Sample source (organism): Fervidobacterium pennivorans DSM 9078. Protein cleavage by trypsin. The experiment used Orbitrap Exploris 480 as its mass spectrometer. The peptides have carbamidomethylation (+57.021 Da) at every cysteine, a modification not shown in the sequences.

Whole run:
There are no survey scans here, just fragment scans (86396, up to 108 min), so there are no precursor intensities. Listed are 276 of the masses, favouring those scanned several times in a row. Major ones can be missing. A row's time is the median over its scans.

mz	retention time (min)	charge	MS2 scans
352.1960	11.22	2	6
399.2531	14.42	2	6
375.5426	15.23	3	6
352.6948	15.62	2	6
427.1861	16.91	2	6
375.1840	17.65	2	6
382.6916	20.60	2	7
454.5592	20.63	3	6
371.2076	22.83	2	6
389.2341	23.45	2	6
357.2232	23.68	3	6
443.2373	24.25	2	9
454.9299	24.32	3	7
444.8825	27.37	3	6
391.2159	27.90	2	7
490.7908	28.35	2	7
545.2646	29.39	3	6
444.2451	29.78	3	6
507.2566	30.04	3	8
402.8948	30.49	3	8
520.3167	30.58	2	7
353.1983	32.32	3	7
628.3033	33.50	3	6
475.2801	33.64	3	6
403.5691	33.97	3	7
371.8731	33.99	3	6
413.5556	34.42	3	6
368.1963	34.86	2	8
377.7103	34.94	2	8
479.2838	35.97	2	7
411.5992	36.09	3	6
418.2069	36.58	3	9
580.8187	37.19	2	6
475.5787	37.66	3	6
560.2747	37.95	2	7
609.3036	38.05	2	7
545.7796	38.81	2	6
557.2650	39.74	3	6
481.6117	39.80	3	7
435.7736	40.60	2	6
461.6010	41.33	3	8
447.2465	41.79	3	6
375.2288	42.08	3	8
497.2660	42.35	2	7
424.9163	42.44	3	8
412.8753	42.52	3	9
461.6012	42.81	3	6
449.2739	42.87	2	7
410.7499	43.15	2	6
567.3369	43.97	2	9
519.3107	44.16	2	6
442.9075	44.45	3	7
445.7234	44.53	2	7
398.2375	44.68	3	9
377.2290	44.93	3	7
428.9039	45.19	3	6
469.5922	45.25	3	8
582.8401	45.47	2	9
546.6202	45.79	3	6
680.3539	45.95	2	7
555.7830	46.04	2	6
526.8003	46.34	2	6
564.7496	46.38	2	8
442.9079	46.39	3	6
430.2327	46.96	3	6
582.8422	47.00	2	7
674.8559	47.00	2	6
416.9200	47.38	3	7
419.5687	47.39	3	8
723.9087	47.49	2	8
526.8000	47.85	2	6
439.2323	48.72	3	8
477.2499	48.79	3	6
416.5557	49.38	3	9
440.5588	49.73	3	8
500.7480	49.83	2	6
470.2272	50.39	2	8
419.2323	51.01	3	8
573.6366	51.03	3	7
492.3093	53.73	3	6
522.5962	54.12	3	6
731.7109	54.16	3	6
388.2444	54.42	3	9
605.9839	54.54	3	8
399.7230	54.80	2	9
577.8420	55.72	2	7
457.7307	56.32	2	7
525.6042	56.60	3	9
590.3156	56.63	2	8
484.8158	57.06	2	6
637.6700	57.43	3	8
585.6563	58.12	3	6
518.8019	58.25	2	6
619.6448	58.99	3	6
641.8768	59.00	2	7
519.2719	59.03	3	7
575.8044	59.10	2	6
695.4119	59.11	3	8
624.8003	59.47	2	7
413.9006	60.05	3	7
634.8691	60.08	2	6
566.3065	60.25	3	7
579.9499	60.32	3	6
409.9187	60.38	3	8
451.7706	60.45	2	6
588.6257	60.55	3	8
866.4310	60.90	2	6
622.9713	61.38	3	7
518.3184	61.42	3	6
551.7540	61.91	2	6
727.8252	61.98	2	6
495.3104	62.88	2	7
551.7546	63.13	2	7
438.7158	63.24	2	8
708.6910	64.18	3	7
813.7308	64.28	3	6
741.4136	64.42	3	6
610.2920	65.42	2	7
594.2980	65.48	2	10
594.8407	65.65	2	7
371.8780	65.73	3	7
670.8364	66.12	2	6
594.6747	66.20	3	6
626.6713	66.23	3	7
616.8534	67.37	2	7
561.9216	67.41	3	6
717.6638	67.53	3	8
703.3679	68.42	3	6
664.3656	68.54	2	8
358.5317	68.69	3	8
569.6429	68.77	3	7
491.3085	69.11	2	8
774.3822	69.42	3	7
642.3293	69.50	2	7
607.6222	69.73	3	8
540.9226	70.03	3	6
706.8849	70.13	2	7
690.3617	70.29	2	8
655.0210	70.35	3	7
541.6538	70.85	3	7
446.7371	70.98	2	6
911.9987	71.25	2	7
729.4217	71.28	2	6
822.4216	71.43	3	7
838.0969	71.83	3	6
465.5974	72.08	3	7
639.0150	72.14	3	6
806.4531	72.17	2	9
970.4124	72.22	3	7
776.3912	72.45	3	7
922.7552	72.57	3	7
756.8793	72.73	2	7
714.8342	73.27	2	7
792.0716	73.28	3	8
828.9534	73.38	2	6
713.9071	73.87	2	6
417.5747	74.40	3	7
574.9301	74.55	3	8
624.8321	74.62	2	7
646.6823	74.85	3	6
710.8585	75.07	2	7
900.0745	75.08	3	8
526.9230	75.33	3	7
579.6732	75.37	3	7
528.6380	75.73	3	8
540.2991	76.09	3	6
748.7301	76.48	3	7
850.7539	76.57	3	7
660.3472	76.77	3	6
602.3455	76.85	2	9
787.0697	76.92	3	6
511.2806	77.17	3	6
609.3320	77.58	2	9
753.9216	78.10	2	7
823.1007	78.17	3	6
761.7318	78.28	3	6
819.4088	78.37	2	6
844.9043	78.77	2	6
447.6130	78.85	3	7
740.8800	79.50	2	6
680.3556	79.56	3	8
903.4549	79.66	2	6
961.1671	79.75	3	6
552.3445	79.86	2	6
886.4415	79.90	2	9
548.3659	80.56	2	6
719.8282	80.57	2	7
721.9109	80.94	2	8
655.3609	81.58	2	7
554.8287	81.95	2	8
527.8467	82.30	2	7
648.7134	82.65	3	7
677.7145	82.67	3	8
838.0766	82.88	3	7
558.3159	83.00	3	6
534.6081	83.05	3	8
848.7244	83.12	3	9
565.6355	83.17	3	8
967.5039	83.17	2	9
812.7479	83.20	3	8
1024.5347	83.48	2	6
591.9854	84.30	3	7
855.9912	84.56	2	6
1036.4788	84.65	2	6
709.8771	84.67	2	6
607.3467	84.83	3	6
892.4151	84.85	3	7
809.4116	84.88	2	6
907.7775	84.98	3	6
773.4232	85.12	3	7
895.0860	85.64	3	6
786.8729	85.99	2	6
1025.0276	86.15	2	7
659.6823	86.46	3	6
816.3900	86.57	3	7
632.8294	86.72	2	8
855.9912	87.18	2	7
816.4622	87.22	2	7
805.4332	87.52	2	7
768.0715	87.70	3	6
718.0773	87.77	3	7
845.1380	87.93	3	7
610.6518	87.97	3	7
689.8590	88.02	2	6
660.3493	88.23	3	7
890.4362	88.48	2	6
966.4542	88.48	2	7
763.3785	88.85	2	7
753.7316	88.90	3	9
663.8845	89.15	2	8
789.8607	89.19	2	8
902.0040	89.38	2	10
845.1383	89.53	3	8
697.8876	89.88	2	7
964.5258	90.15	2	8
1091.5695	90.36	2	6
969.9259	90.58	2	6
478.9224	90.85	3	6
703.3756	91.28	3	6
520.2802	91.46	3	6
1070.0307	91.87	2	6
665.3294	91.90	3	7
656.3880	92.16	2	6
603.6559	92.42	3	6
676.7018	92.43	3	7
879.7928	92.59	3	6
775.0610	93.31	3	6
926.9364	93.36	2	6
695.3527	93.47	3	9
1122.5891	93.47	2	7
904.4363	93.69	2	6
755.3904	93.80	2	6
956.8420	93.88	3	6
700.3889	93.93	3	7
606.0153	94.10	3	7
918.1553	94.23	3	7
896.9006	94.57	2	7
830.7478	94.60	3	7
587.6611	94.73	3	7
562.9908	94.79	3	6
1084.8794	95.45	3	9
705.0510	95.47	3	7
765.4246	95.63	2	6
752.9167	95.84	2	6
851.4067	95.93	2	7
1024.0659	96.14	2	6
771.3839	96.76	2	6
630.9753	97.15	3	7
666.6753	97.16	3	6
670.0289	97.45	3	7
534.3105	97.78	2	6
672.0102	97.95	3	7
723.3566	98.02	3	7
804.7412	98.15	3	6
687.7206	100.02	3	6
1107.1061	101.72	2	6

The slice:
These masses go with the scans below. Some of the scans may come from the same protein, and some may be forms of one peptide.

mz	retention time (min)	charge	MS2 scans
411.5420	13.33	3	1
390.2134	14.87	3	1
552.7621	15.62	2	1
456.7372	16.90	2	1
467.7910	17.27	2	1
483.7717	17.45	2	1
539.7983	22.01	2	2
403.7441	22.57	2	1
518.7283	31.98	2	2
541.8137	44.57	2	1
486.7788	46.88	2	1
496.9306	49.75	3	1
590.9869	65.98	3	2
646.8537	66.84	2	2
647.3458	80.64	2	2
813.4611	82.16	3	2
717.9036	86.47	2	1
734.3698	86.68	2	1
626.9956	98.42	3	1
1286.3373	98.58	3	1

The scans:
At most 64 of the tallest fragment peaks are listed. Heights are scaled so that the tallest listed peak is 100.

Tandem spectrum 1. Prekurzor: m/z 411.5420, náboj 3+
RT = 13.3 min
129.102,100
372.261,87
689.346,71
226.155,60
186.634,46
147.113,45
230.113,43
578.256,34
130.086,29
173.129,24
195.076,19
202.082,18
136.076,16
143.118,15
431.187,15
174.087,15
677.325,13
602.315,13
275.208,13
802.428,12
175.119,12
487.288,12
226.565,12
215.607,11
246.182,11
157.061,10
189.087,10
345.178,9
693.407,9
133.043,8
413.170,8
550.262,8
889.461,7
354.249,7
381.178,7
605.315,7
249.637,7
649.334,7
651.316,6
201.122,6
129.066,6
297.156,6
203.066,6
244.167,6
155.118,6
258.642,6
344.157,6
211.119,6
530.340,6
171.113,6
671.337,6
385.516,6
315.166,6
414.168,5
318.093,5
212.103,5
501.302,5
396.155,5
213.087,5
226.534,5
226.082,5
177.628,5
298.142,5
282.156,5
Interpreted peaks:
147.113	y1 +K
275.208	y2 +K
372.261	y3 +P
186.634	y3++
487.288	y4 +D
602.315	y5 +D
689.346	y6 +S
345.178	y6++
802.428	y7 +I
889.461	y8 +S
230.113	b2 +TQ
344.157	b3 +N
431.187	b4 +S
129.102	y1-H2O
130.086	y1-NH3
354.249	y3-H2O
671.337	y6-H2O
212.103	b2-H2O
213.087	b2-NH3
173.129	internal-SI-CO
174.087	internal-NS-CO
201.122	internal-SI
202.082	internal-NS
203.066	internal-SD
226.155	internal-PK
297.156	internal-NSI-H2O
315.166	internal-NSI
318.093	internal-SDD
Likeliest peptide: TQNSISDDPKK [99%]

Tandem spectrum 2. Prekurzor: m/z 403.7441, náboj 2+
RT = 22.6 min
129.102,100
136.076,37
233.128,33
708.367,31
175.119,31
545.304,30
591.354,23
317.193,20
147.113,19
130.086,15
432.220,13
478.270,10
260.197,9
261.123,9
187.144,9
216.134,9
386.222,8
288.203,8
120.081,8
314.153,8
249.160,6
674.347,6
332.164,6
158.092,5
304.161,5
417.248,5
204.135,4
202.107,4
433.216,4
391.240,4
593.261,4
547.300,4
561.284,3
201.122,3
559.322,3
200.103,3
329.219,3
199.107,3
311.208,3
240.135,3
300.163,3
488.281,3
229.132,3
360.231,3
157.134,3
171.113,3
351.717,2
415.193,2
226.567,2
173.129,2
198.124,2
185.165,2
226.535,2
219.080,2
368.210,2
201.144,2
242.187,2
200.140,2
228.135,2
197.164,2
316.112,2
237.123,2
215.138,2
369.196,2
Interpreted peaks:
147.113	y1 +K
260.197	y2 +L
391.240	y3 +M
478.270	y4 +S
591.354	y5 +L
360.231	y6++ +K
216.134	b2 +SK
329.219	b3 +L
129.102	y1-H2O
130.086	y1-NH3
242.187	y2-H2O
351.717	y6-NH3++
198.124	b2-H2O
199.107	b2-NH3
311.208	b3-H2O
Likeliest peptide: SKLSMLK [99%]
Looks chimeric with: YIEKDAALER (3+), giving y1 175.119, y2 304.161, y3 417.248, y4 488.281, y5 559.322, y6 674.347

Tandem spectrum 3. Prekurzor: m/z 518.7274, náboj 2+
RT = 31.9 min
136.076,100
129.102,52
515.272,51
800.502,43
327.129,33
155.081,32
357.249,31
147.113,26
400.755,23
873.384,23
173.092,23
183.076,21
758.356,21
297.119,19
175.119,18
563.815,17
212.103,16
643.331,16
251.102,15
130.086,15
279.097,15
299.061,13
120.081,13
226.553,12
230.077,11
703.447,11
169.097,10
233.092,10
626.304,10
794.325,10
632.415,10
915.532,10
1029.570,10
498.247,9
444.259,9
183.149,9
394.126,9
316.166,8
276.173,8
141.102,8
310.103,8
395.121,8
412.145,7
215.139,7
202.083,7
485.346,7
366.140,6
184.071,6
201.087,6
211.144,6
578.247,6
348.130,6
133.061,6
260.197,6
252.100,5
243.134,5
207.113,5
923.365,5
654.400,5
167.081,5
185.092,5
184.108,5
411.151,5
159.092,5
Interpreted peaks:
175.119	y1 +R
515.272	y4 +PGW
643.331	y5 +Q
758.356	y6 +D
873.384	y7 +D
279.097	b2 +YD
394.126	b3 +D
498.247	y4-NH3
626.304	y5-NH3
251.102	a2
136.076	immonium Y
159.092	immonium W
Likeliest peptide: YDDQPGWR [99%]

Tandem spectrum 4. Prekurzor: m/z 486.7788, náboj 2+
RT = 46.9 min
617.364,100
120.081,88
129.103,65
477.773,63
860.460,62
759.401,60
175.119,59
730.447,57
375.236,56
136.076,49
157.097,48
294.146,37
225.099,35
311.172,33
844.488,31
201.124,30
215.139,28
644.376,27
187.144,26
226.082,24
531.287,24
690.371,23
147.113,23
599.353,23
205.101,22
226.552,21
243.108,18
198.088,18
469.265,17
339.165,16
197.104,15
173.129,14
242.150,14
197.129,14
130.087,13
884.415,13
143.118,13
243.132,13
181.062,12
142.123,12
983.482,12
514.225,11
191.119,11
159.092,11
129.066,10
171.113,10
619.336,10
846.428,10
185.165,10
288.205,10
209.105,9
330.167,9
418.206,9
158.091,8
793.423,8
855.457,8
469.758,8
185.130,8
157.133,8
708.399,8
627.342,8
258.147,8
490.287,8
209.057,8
Interpreted peaks:
175.119	y1 +R
288.205	y2 +I
375.236	y3 +S
617.364	y5 +EL
730.447	y6 +I
844.488	y7 +N
243.108	b2 +QN
158.091	y1-NH3
599.353	y5-H2O
225.099	b2-H2O
226.082	b2-NH3
339.165	b3-NH3
477.773	prec-H2O++
Likeliest peptide: QNIELSIR [99%]
Looks chimeric with: LTDILNER (2+), giving b2 215.139, b3 330.167, y3 418.206, y4 531.287, y5 644.376, y6 759.401

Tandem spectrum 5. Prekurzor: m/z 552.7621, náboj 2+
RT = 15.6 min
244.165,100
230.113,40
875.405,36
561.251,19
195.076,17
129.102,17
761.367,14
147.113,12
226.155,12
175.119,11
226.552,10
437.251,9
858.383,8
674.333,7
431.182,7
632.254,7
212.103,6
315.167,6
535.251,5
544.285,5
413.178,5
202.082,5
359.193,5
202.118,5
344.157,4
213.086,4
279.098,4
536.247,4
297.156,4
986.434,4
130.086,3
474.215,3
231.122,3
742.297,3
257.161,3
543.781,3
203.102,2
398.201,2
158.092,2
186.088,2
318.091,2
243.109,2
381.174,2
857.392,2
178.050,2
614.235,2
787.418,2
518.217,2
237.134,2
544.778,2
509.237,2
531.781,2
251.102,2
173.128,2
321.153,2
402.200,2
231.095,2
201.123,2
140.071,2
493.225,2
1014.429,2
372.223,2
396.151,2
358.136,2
Relative to scan 1, the neutral mass is about 128.09 Da lighter. The peaks in common include that scan's b2, b3 and y1. Shifted by that mass: that scan's y3 to 244.165 (y2 here), y4 to 359.193 (y3 here), y5 to 474.215 (y4 here), y6 to 561.251 (y5 here), y7 to 674.333 (y6 here).
Interpreted peaks:
147.113	y1 +K
244.165	y2 +P
359.193	y3 +D
474.215	y4 +D
561.251	y5 +S
674.333	y6 +I
761.367	y7 +S
875.405	y8 +N
230.113	b2 +TQ
344.157	b3 +N
129.102	y1-H2O
130.086	y1-NH3
226.155	y2-H2O
857.392	y8-H2O
858.383	y8-NH3
986.434	y9-NH3
212.103	b2-H2O
213.086	b2-NH3
413.178	b4-H2O
202.118	a2
173.128	internal-SI-CO
201.123	internal-SI
202.082	internal-NS
243.109	internal-QN
297.156	internal-NSI-H2O
315.167	internal-NSI
318.091	internal-SDD
402.200	internal-NSIS
Likeliest peptide: TQNSISDDPK [99%]

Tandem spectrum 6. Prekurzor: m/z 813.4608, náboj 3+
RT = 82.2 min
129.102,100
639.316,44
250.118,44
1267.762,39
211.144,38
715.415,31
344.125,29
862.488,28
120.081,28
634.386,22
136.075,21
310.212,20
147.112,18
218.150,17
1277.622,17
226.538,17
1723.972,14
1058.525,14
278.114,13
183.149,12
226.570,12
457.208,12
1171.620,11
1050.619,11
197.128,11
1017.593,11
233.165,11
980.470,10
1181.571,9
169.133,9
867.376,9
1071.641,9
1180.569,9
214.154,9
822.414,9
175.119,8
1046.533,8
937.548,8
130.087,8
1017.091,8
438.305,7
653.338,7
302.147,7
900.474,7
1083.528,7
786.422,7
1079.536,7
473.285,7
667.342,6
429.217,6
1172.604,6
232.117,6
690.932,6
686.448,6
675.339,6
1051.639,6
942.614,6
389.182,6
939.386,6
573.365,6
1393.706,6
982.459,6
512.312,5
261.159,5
Interpreted peaks:
147.112	y1 +K
218.150	y2 +A
573.365	y5 +ELI
686.448	y6 +I
1071.641	y9 +EQK
1267.762	y11 +PV
634.386	y11++
690.932	y12++ +L
1723.972	y15 +PMD
862.488	y15++
1017.091	y18++ +PLV
278.114	b2 +NY
715.415	b6
1058.525	b9 +PMD
1171.620	b10 +L
129.102	y1-H2O
130.087	y1-NH3
389.182	b3-NH3
250.118	a2
310.212	internal-PLV
344.125	internal-PMD
438.305	internal-KPLV
653.338	internal-PLVPMD
136.075	immonium Y
1017.593	y18++ iso1
Likeliest peptide: NYKPLVPMDLPVEQKIELIAK [99%]

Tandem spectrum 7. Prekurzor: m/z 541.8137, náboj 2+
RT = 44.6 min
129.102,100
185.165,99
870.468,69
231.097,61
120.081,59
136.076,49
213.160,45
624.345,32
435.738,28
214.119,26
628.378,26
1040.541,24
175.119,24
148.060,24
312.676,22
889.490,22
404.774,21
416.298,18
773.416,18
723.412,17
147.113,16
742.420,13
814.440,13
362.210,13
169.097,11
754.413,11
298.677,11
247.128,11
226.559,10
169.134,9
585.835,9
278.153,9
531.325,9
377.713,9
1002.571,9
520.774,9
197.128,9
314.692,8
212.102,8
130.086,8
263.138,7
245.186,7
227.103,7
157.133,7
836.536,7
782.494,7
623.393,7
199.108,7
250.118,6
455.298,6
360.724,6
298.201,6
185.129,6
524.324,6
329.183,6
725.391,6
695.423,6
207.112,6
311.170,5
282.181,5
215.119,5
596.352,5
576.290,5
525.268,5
Interpreted peaks: no ion series assigned
Likeliest peptide: no confident match
Several fragments fit a peptide of similar m/z: LVKNPAIFNPDKLR (3+), giving y1 175.119, b2 213.160, y3 416.298, b4 455.298, y4 531.325, y5 628.378, y6 742.420, y7 889.490, y8 1002.571

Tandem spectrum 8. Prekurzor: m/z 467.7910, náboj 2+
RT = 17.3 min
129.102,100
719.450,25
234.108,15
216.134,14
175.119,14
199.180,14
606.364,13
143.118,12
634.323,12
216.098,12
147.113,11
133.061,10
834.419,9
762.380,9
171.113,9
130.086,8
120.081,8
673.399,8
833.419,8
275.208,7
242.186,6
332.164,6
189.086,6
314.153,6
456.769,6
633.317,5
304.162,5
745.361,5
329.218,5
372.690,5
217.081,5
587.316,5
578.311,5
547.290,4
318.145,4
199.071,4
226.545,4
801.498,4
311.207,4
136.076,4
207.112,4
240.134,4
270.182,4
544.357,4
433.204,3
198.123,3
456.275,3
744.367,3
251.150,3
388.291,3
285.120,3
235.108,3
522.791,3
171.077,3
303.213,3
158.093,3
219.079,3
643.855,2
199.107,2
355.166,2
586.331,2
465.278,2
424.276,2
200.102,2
Compared with scan 2, the neutral mass is about 128.09 Da heavier. The peaks in common include that scan's b2, b3 and y1. Shifted by that mass, divided by the ion's charge: scan 2's y2 to 388.291 (y3 here), y4 to 606.364 (y5 here), y5 to 719.450 (y6 here), y6++ to 424.276 (y7++ here).
Interpreted peaks:
147.113	y1 +K
275.208	y2 +K
388.291	y3 +L
606.364	y5 +SM
719.450	y6 +L
424.276	y7++ +K
216.134	b2 +SK
329.218	b3 +L
547.290	b5 +SM
129.102	y1-H2O
130.086	y1-NH3
198.123	b2-H2O
199.107	b2-NH3
311.207	b3-H2O
314.153	internal-LSM-H2O
332.164	internal-LSM
Likeliest peptide: SKLSMLKK [99%]

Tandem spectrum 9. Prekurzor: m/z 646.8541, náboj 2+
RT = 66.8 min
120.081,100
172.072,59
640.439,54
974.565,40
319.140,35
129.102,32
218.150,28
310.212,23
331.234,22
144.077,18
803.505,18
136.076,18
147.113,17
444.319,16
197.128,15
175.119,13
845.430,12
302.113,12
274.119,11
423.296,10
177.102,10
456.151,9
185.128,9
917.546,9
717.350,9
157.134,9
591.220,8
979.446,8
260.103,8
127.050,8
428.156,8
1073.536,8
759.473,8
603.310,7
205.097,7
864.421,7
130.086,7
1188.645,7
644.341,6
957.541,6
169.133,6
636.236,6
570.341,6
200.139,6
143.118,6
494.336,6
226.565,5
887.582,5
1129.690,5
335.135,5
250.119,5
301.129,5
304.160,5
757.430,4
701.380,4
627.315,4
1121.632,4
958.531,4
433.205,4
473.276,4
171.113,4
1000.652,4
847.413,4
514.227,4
Interpreted peaks:
147.113	y1 +K
218.150	y2 +A
331.234	y3 +I
444.319	y4 +I
640.439	y6 +PV
803.505	y7 +Y
917.546	y8 +N
974.565	y9 +G
1121.632	y10 +F
172.072	b2 +NG
319.140	b3 +F
129.102	y1-H2O
130.086	y1-NH3
200.139	y2-H2O
957.541	y9-NH3
301.129	b3-H2O
302.113	b3-NH3
636.236	b6-NH3
144.077	a2
157.134	internal-IA-CO
169.133	internal-PV-CO
177.102	internal-GF-CO
185.128	internal-IA
197.128	internal-PV
205.097	internal-GF
310.212	internal-PVI
335.135	internal-GNY
423.296	internal-PVII
473.276	internal-YPVI
494.336	internal-PVIIA
120.081	immonium F
136.076	immonium Y
Likeliest peptide: NGFGNYPVIIAK [99%]

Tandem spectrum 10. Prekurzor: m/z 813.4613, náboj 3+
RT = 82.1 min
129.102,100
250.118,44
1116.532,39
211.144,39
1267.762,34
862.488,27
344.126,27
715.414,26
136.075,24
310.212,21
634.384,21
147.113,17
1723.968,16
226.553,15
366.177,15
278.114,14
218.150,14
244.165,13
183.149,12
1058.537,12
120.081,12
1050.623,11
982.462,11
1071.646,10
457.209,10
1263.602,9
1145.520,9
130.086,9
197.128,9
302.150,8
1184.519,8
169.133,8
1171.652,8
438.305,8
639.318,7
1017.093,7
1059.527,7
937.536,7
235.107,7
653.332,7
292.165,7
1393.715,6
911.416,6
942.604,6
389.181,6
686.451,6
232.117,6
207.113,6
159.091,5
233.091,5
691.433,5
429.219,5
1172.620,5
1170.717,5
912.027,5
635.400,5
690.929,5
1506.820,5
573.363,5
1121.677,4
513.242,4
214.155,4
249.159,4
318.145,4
The same precursor as scan 6 and at about the same time. Recurring here: that scan's y6, y9, y11, y11++, y12++, y15, y15++ and y18++.
Interpreted peaks:
147.113	y1 +K
218.150	y2 +A
573.363	y5 +ELI
686.451	y6 +I
942.604	y8 +QK
1071.646	y9 +E
1170.717	y10 +V
1267.762	y11 +P
634.384	y11++
690.929	y12++ +L
1723.968	y15 +PMD
862.488	y15++
912.027	y16++ +V
1017.093	y18++ +PL
278.114	b2 +NY
715.414	b6
1058.537	b9 +PMD
129.102	y1-H2O
130.086	y1-NH3
389.181	b3-NH3
250.118	a2
310.212	internal-PLV
344.126	internal-PMD
457.209	internal-PMDL
653.332	internal-PLVPMD
136.075	immonium Y
691.433	y12++ iso1
Likeliest peptide: NYKPLVPMDLPVEQKIELIAK [99%]

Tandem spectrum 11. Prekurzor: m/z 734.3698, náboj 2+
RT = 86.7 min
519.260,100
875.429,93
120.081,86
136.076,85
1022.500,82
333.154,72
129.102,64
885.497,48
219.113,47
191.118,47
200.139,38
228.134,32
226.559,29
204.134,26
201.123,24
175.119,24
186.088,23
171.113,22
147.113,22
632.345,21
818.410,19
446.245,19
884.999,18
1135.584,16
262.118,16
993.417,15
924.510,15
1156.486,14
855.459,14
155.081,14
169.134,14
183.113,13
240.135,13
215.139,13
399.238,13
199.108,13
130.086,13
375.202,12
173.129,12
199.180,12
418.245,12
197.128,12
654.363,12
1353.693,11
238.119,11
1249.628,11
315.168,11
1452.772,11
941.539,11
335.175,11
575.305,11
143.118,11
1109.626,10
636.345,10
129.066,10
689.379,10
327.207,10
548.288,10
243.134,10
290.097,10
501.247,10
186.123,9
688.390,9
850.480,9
Interpreted peaks:
147.113	y1 +K
335.175	y3 +GM
519.260	y5 +PS
632.345	y6 +L
818.410	y8 +GE
875.429	y9 +G
1022.500	y10 +F
1135.584	y11 +L
1249.628	y12 +N
219.113	b2 +AF
333.154	b3 +N
446.245	b4 +L
129.102	y1-H2O
130.086	y1-NH3
501.247	y5-H2O
575.305	b5-H2O
191.118	a2
418.245	a4
200.139	internal-NL-CO
215.139	internal-EL-CO
228.134	internal-NL
243.134	internal-EL
262.118	internal-FN
375.202	internal-FNL
120.081	immonium F
Likeliest peptide: AFNLFGGELPSGMK [98%]

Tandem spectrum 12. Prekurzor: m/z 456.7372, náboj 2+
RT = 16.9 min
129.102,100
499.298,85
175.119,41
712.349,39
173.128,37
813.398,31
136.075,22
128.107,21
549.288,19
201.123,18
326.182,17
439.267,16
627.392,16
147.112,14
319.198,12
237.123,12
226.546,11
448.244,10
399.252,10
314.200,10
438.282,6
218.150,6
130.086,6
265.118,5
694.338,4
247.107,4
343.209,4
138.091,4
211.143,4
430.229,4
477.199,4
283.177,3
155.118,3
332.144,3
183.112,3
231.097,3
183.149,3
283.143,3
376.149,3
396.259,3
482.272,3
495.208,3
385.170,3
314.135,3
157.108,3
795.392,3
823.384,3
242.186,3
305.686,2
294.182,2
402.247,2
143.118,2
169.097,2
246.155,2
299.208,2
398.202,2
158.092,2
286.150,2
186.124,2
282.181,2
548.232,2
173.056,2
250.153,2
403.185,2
Interpreted peaks:
147.112	y1 +K
218.150	y2 +A
319.198	y3 +T
448.244	y4 +E
549.288	y5 +T
712.349	y6 +Y
813.398	y7 +T
201.123	b2 +VT
129.102	y1-H2O
130.086	y1-NH3
430.229	y4-H2O
694.338	y6-H2O
795.392	y7-H2O
398.202	y7-H2O++
183.112	b2-H2O
173.128	a2
314.135	internal-TET-H2O
332.144	internal-TET
403.185	internal-TETA
495.208	internal-TYTE
136.075	immonium Y
Likeliest peptide: VTYTETAK [99%]

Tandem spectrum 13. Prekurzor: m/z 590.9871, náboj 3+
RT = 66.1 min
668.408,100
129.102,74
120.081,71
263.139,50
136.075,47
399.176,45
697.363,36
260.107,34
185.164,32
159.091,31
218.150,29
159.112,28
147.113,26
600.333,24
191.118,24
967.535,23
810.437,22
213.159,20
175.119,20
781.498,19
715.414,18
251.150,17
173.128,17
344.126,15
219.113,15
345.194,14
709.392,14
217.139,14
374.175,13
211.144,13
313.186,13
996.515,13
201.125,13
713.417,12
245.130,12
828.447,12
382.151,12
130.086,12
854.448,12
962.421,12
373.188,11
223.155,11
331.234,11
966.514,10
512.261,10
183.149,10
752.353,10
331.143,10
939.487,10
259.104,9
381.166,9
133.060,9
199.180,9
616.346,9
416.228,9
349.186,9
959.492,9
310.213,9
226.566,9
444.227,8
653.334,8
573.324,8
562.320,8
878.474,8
Against scan 6, the neutral mass is about 667.42 Da lighter. The peaks in common include scan 6's b6 and y1. Moved by the same mass: that scan's y11 to 600.333 (y5 here).
Interpreted peaks:
147.113	y1 +K
600.333	y5
713.417	y6 +L
828.447	y7 +D
959.492	y8 +M
616.346	b5
715.414	b6 +V
129.102	y1-H2O
130.086	y1-NH3
810.437	y7-H2O
260.107	b2-H2O
136.075	immonium Y
Likeliest peptide: NYKPLVPMDLPVEQK [99%]

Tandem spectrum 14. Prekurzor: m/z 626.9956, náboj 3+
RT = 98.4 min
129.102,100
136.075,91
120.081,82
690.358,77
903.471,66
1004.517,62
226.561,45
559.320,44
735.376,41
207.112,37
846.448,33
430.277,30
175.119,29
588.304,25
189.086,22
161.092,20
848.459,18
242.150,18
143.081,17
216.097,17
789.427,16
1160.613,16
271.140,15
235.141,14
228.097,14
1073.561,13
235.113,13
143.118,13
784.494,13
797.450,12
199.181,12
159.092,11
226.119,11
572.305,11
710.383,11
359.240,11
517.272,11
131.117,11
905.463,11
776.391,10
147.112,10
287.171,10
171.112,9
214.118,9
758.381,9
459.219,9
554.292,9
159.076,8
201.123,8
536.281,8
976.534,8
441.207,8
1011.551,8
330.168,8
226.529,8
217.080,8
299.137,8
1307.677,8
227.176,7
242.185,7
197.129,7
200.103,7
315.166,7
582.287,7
Interpreted peaks: no ion series assigned
Likeliest peptide: no peptide assigned

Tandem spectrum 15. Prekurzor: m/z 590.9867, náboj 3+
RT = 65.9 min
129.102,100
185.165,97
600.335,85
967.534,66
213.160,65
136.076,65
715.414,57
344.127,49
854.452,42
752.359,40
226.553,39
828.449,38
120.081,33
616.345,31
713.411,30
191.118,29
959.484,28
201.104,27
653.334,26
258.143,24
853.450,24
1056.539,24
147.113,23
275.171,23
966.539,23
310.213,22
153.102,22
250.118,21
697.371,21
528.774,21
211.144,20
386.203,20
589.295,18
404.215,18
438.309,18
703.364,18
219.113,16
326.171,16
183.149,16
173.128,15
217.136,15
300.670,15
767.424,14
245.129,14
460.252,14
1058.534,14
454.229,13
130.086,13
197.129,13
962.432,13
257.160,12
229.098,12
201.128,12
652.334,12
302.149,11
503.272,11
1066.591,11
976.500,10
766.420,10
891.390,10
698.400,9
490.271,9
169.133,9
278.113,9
Same precursor as scan 13 and at about the same time. Shared peaks include that scan's b5, b6, y1, y5, y7 and y8.
Interpreted peaks:
147.113	y1 +K
275.171	y2 +Q
404.215	y3 +E
600.335	y5 +PV
300.670	y5++
828.449	y7 +DL
959.484	y8 +M
1056.539	y9 +P
528.774	y9++
278.113	b2 +NY
616.345	b5 +KPL
715.414	b6 +V
1058.534	b9 +PMD
129.102	y1-H2O
130.086	y1-NH3
257.160	y2-H2O
258.143	y2-NH3
386.203	y3-H2O
250.118	a2
310.213	internal-PLV
326.171	internal-DLP
344.127	internal-PMD
438.309	internal-KPLV
454.229	internal-PVEQ
653.334	internal-PLVPMD
136.076	immonium Y
Likeliest peptide: NYKPLVPMDLPVEQK [99%]

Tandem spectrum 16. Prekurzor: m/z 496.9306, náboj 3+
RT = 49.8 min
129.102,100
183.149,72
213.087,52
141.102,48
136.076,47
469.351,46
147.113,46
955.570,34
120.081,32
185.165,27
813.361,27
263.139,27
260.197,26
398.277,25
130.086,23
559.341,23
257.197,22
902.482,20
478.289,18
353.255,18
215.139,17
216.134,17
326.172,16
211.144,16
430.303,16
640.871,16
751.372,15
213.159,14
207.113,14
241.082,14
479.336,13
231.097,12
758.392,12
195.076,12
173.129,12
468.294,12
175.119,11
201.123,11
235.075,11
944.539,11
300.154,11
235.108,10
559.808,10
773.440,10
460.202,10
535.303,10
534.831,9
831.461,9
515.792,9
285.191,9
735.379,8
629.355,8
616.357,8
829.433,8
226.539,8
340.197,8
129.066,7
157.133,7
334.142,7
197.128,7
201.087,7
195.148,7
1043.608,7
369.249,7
Interpreted peaks:
147.113	y1 +K
260.197	y2 +I
430.303	y4 +AV
559.341	y5 +E
773.440	y7 +DV
902.482	y8 +E
515.792	y9++ +K
129.102	y1-H2O
130.086	y1-NH3
241.082	b2-H2O
813.361	b7-H2O
231.097	a2
Likeliest peptide: EELSKEDVEAVIK [99%]

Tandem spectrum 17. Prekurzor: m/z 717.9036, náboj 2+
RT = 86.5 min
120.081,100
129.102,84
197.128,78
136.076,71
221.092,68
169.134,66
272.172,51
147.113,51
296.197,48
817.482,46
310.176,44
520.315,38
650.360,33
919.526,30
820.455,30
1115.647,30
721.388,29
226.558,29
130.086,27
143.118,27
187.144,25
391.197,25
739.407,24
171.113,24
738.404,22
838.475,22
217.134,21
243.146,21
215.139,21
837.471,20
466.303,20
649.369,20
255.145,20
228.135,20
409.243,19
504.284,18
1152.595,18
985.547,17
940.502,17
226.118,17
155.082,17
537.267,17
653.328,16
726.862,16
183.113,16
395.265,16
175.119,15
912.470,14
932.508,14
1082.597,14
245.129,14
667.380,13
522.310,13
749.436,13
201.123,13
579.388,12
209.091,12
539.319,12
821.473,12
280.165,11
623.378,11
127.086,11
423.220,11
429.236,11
Interpreted peaks:
423.220	y3 +KFE
537.267	y4 +N
721.388	y6 +AL
820.455	y7 +V
919.526	y8 +V
1115.647	y10 +PV
221.092	b2 +YG
296.197	internal-VPV
395.265	internal-VPVV
466.303	internal-PVVVA
579.388	internal-PVVVAL
120.081	immonium F
136.076	immonium Y
Likeliest peptide: YGVPVVVALNKFE [99%]

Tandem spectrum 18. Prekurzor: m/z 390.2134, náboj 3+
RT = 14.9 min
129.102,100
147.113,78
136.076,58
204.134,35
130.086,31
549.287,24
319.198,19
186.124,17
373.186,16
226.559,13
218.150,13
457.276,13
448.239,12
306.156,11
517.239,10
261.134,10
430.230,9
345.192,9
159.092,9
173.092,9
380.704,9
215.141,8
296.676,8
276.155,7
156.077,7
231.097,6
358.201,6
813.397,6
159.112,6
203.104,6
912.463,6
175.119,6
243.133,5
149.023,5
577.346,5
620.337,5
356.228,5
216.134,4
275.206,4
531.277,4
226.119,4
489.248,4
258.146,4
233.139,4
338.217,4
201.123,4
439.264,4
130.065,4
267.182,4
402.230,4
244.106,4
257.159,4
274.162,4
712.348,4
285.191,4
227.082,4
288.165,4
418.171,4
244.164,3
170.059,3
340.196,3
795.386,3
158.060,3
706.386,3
Relative to scan 12, the neutral mass is about 256.16 Da heavier. The peaks in common include that scan's y1, y2, y3, y4, y5, y6 and y7. Shifted by that mass: that scan's b2 to 457.276 (b5 here).
Interpreted peaks:
147.113	y1 +K
218.150	y2 +A
319.198	y3 +T
448.239	y4 +E
549.287	y5 +T
712.348	y6 +Y
813.397	y7 +T
912.463	y8 +V
257.159	b3 +AGK
356.228	b4 +V
457.276	b5 +T
620.337	b6 +Y
129.102	y1-H2O
130.086	y1-NH3
201.123	y2-NH3
430.230	y4-H2O
531.277	y5-H2O
795.386	y7-H2O
338.217	b4-H2O
439.264	b5-H2O
173.092	internal-TA
186.124	internal-GK
203.104	internal-TE-CO
231.097	internal-TE
285.191	internal-GKV
136.076	immonium Y
Likeliest peptide: AGKVTYTETAK [99%]

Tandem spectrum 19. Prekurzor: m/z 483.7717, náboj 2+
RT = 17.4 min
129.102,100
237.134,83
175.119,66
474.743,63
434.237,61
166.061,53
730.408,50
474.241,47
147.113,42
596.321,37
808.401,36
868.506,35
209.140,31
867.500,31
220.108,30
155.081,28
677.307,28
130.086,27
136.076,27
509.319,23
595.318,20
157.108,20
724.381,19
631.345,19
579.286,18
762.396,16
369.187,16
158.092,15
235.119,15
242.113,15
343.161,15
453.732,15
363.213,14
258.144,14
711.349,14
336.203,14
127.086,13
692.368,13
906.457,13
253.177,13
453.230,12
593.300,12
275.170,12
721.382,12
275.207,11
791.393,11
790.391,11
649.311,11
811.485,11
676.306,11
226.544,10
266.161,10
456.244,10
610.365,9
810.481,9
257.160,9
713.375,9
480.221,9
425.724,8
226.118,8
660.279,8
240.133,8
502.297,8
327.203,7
Interpreted peaks:
147.113	y1 +K
275.170	y2 +Q
502.297	y4 +NL
631.345	y5 +E
730.408	y6 +V
434.237	y7++ +H
237.134	b2 +VH
336.203	b3 +V
579.286	b5 +EN
692.368	b6 +L
129.102	y1-H2O
130.086	y1-NH3
257.160	y2-H2O
258.144	y2-NH3
713.375	y6-NH3
425.724	y7-NH3++
209.140	a2
343.161	internal-VEN
456.244	internal-VENL
480.221	internal-HVEN
Likeliest peptide: VHVENLQK [99%]

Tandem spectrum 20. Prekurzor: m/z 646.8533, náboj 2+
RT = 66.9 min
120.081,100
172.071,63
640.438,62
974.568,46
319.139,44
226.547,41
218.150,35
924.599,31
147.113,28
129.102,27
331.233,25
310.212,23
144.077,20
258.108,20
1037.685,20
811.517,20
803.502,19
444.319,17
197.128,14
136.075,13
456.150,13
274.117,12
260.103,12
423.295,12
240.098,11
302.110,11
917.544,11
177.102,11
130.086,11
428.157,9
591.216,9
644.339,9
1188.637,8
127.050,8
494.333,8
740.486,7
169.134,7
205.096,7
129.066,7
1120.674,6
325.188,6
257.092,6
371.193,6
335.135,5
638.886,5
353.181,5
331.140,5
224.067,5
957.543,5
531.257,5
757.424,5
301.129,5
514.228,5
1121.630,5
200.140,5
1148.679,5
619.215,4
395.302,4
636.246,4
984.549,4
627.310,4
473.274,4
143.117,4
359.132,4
The same precursor as scan 9 and at about the same time. Shared peaks include that scan's y2, y3, y4, y6, y7, y8, y9 and y10.
Interpreted peaks:
147.113	y1 +K
218.150	y2 +A
331.233	y3 +I
444.319	y4 +I
640.438	y6 +PV
803.502	y7 +Y
917.544	y8 +N
974.568	y9 +G
1121.630	y10 +F
172.071	b2 +NG
319.139	b3 +F
129.102	y1-H2O
130.086	y1-NH3
200.140	y2-H2O
957.543	y9-NH3
301.129	b3-H2O
302.110	b3-NH3
359.132	b4-NH3
636.246	b6-NH3
144.077	a2
169.134	internal-PV-CO
177.102	internal-GF-CO
197.128	internal-PV
205.096	internal-GF
310.212	internal-PVI
335.135	internal-GNY
423.295	internal-PVII
473.274	internal-YPVI
494.333	internal-PVIIA
120.081	immonium F
136.075	immonium Y
Likeliest peptide: NGFGNYPVIIAK [99%]

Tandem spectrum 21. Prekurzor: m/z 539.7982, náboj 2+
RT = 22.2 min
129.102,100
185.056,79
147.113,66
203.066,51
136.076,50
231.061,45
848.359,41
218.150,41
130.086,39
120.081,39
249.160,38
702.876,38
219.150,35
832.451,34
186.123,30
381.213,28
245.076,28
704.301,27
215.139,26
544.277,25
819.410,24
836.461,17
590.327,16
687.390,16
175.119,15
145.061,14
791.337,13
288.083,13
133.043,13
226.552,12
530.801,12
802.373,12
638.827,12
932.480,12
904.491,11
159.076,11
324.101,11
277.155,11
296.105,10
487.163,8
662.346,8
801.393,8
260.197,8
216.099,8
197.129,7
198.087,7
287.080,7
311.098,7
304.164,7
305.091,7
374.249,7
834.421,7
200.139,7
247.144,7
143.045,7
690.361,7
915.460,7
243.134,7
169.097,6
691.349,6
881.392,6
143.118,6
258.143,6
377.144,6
Interpreted peaks:
147.113	y1 +K
662.346	y6
832.451	y8 +GL
247.144	b2 +FV
304.164	b3 +G
932.480	b9
129.102	y1-H2O
130.086	y1-NH3
915.460	b9-NH3
219.150	a2
904.491	a9
258.143	internal-GLS
120.081	immonium F
Likeliest peptide: FVGLSQKGDK [70%]; or EIYREQLK [5%]; or another sequence or form [25%]
Another sequence also explains some of the peaks.

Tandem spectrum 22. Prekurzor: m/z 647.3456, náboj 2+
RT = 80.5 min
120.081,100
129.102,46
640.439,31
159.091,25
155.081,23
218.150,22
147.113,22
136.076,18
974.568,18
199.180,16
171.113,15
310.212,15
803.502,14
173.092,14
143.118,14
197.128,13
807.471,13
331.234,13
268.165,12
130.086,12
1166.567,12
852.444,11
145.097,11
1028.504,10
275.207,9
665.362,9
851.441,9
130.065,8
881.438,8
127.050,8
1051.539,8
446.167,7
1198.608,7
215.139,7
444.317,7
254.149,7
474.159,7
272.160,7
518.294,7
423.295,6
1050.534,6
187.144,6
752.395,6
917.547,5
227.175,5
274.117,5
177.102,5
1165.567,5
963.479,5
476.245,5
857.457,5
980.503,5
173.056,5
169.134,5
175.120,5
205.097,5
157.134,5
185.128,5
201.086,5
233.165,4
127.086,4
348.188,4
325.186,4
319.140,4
Against scan 9, this peptide measures about 0.98 Da heavier. Recurring here: that scan's y1, y2, y3, y4, y6, y7, y8 and y9. Moved by the same mass: scan 9's b2 to 173.056.
Interpreted peaks:
147.113	y1 +K
218.150	y2 +A
331.234	y3 +I
444.317	y4 +I
640.439	y6 +PV
803.502	y7 +Y
917.547	y8 +N
974.568	y9 +G
173.056	b2 +N[+0.9840]G
129.102	y1-H2O
130.086	y1-NH3
474.159	b5-NH3
310.212	internal-PVI
319.140	internal-FGN
423.295	internal-PVII
120.081	immonium F
136.076	immonium Y
Likeliest peptide: N[+0.9840]GFGNYPVIIAK [95%]

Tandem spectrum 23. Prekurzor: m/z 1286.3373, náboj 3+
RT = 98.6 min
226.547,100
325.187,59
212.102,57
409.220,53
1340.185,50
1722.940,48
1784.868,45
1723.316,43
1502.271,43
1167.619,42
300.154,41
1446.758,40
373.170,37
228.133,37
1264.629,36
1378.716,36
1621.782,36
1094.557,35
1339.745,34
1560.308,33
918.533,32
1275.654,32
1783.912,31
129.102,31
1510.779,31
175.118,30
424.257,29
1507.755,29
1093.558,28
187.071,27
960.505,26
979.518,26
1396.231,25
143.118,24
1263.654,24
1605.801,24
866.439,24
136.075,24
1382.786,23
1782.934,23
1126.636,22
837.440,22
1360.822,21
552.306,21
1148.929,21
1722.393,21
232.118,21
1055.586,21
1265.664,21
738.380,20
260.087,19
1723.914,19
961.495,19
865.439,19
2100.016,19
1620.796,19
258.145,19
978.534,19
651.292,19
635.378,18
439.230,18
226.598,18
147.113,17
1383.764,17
Interpreted peaks:
147.113	y1 +K
918.533	y9
1055.586	y10 +H
1126.636	y11 +A
1782.934	y18
960.505	y19++ +H
1167.619	y23++
1396.231	y27++
1446.758	y28++ +T
1510.779	y29++ +Q
1560.308	y30++ +V
1722.393	y33++ +PNL
187.071	b2 +DA
300.154	b3 +I
738.380	b7
837.440	b8 +V
1620.796	b15
129.102	y1-H2O
1502.271	y29-NH3++
212.102	internal-GGP
325.187	internal-INP
424.257	internal-PNLV
439.230	internal-INPN
Likeliest peptide: DAINPNLVQTIENTPAFVHGGPFANIAHGTNTLIATK [90%]

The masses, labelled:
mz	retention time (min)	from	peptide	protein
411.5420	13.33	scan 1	TQNSISDDPKK	fhs
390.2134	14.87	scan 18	AGKVTYTETAK	fhs
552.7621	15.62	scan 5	TQNSISDDPK	fhs
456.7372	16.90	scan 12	VTYTETAK	fhs
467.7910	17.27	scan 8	SKLSMLKK	fhs
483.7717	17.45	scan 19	VHVENLQK	fhs
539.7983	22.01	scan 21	FVGLSQKGDK (uncertain)	Metal-dependent peptidase (H9UAQ3), if the peptide is right
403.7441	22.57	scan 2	SKLSMLK	fhs
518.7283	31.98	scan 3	YDDQPGWR	Metal-dependent peptidase (H9UAQ3)
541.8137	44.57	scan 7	unknown	-
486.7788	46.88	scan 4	QNIELSIR	Metal-dependent peptidase (H9UAQ3)
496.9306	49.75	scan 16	EELSKEDVEAVIK	fhs
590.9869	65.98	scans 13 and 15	NYKPLVPMDLPVEQK	fhs
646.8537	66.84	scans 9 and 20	NGFGNYPVIIAK	fhs
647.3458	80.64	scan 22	N[+0.9840]GFGNYPVIIAK	fhs
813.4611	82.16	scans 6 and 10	NYKPLVPMDLPVEQKIELIAK	fhs
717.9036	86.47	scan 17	YGVPVVVALNKFE	fhs
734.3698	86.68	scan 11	AFNLFGGELPSGMK	Metal-dependent peptidase (H9UAQ3)
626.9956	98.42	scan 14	unknown	-
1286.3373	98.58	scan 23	DAINPNLVQTIENTPAFVHGGPFANIAHGTNTLIATK	fhs

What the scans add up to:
- Scans 1, 2, 5, 6, 8, 9, 10, 12, 13, 15, 16, 17, 18, 19, 20, 22 and 23: 13 peptides of Formate--tetrahydrofolate ligase (fhs, H9UD42). These scans cover residues 252-288, 345-357, 364-384, 432-452 and 457-498 of its 555 residues.
- Scans 3, 4 and 11: 3 peptides of Metal-dependent peptidase (Ferpe_0457, H9UAQ3). These scans cover residues 197-218 and 251-258 of its 390 residues. Scan 21 may belong here too.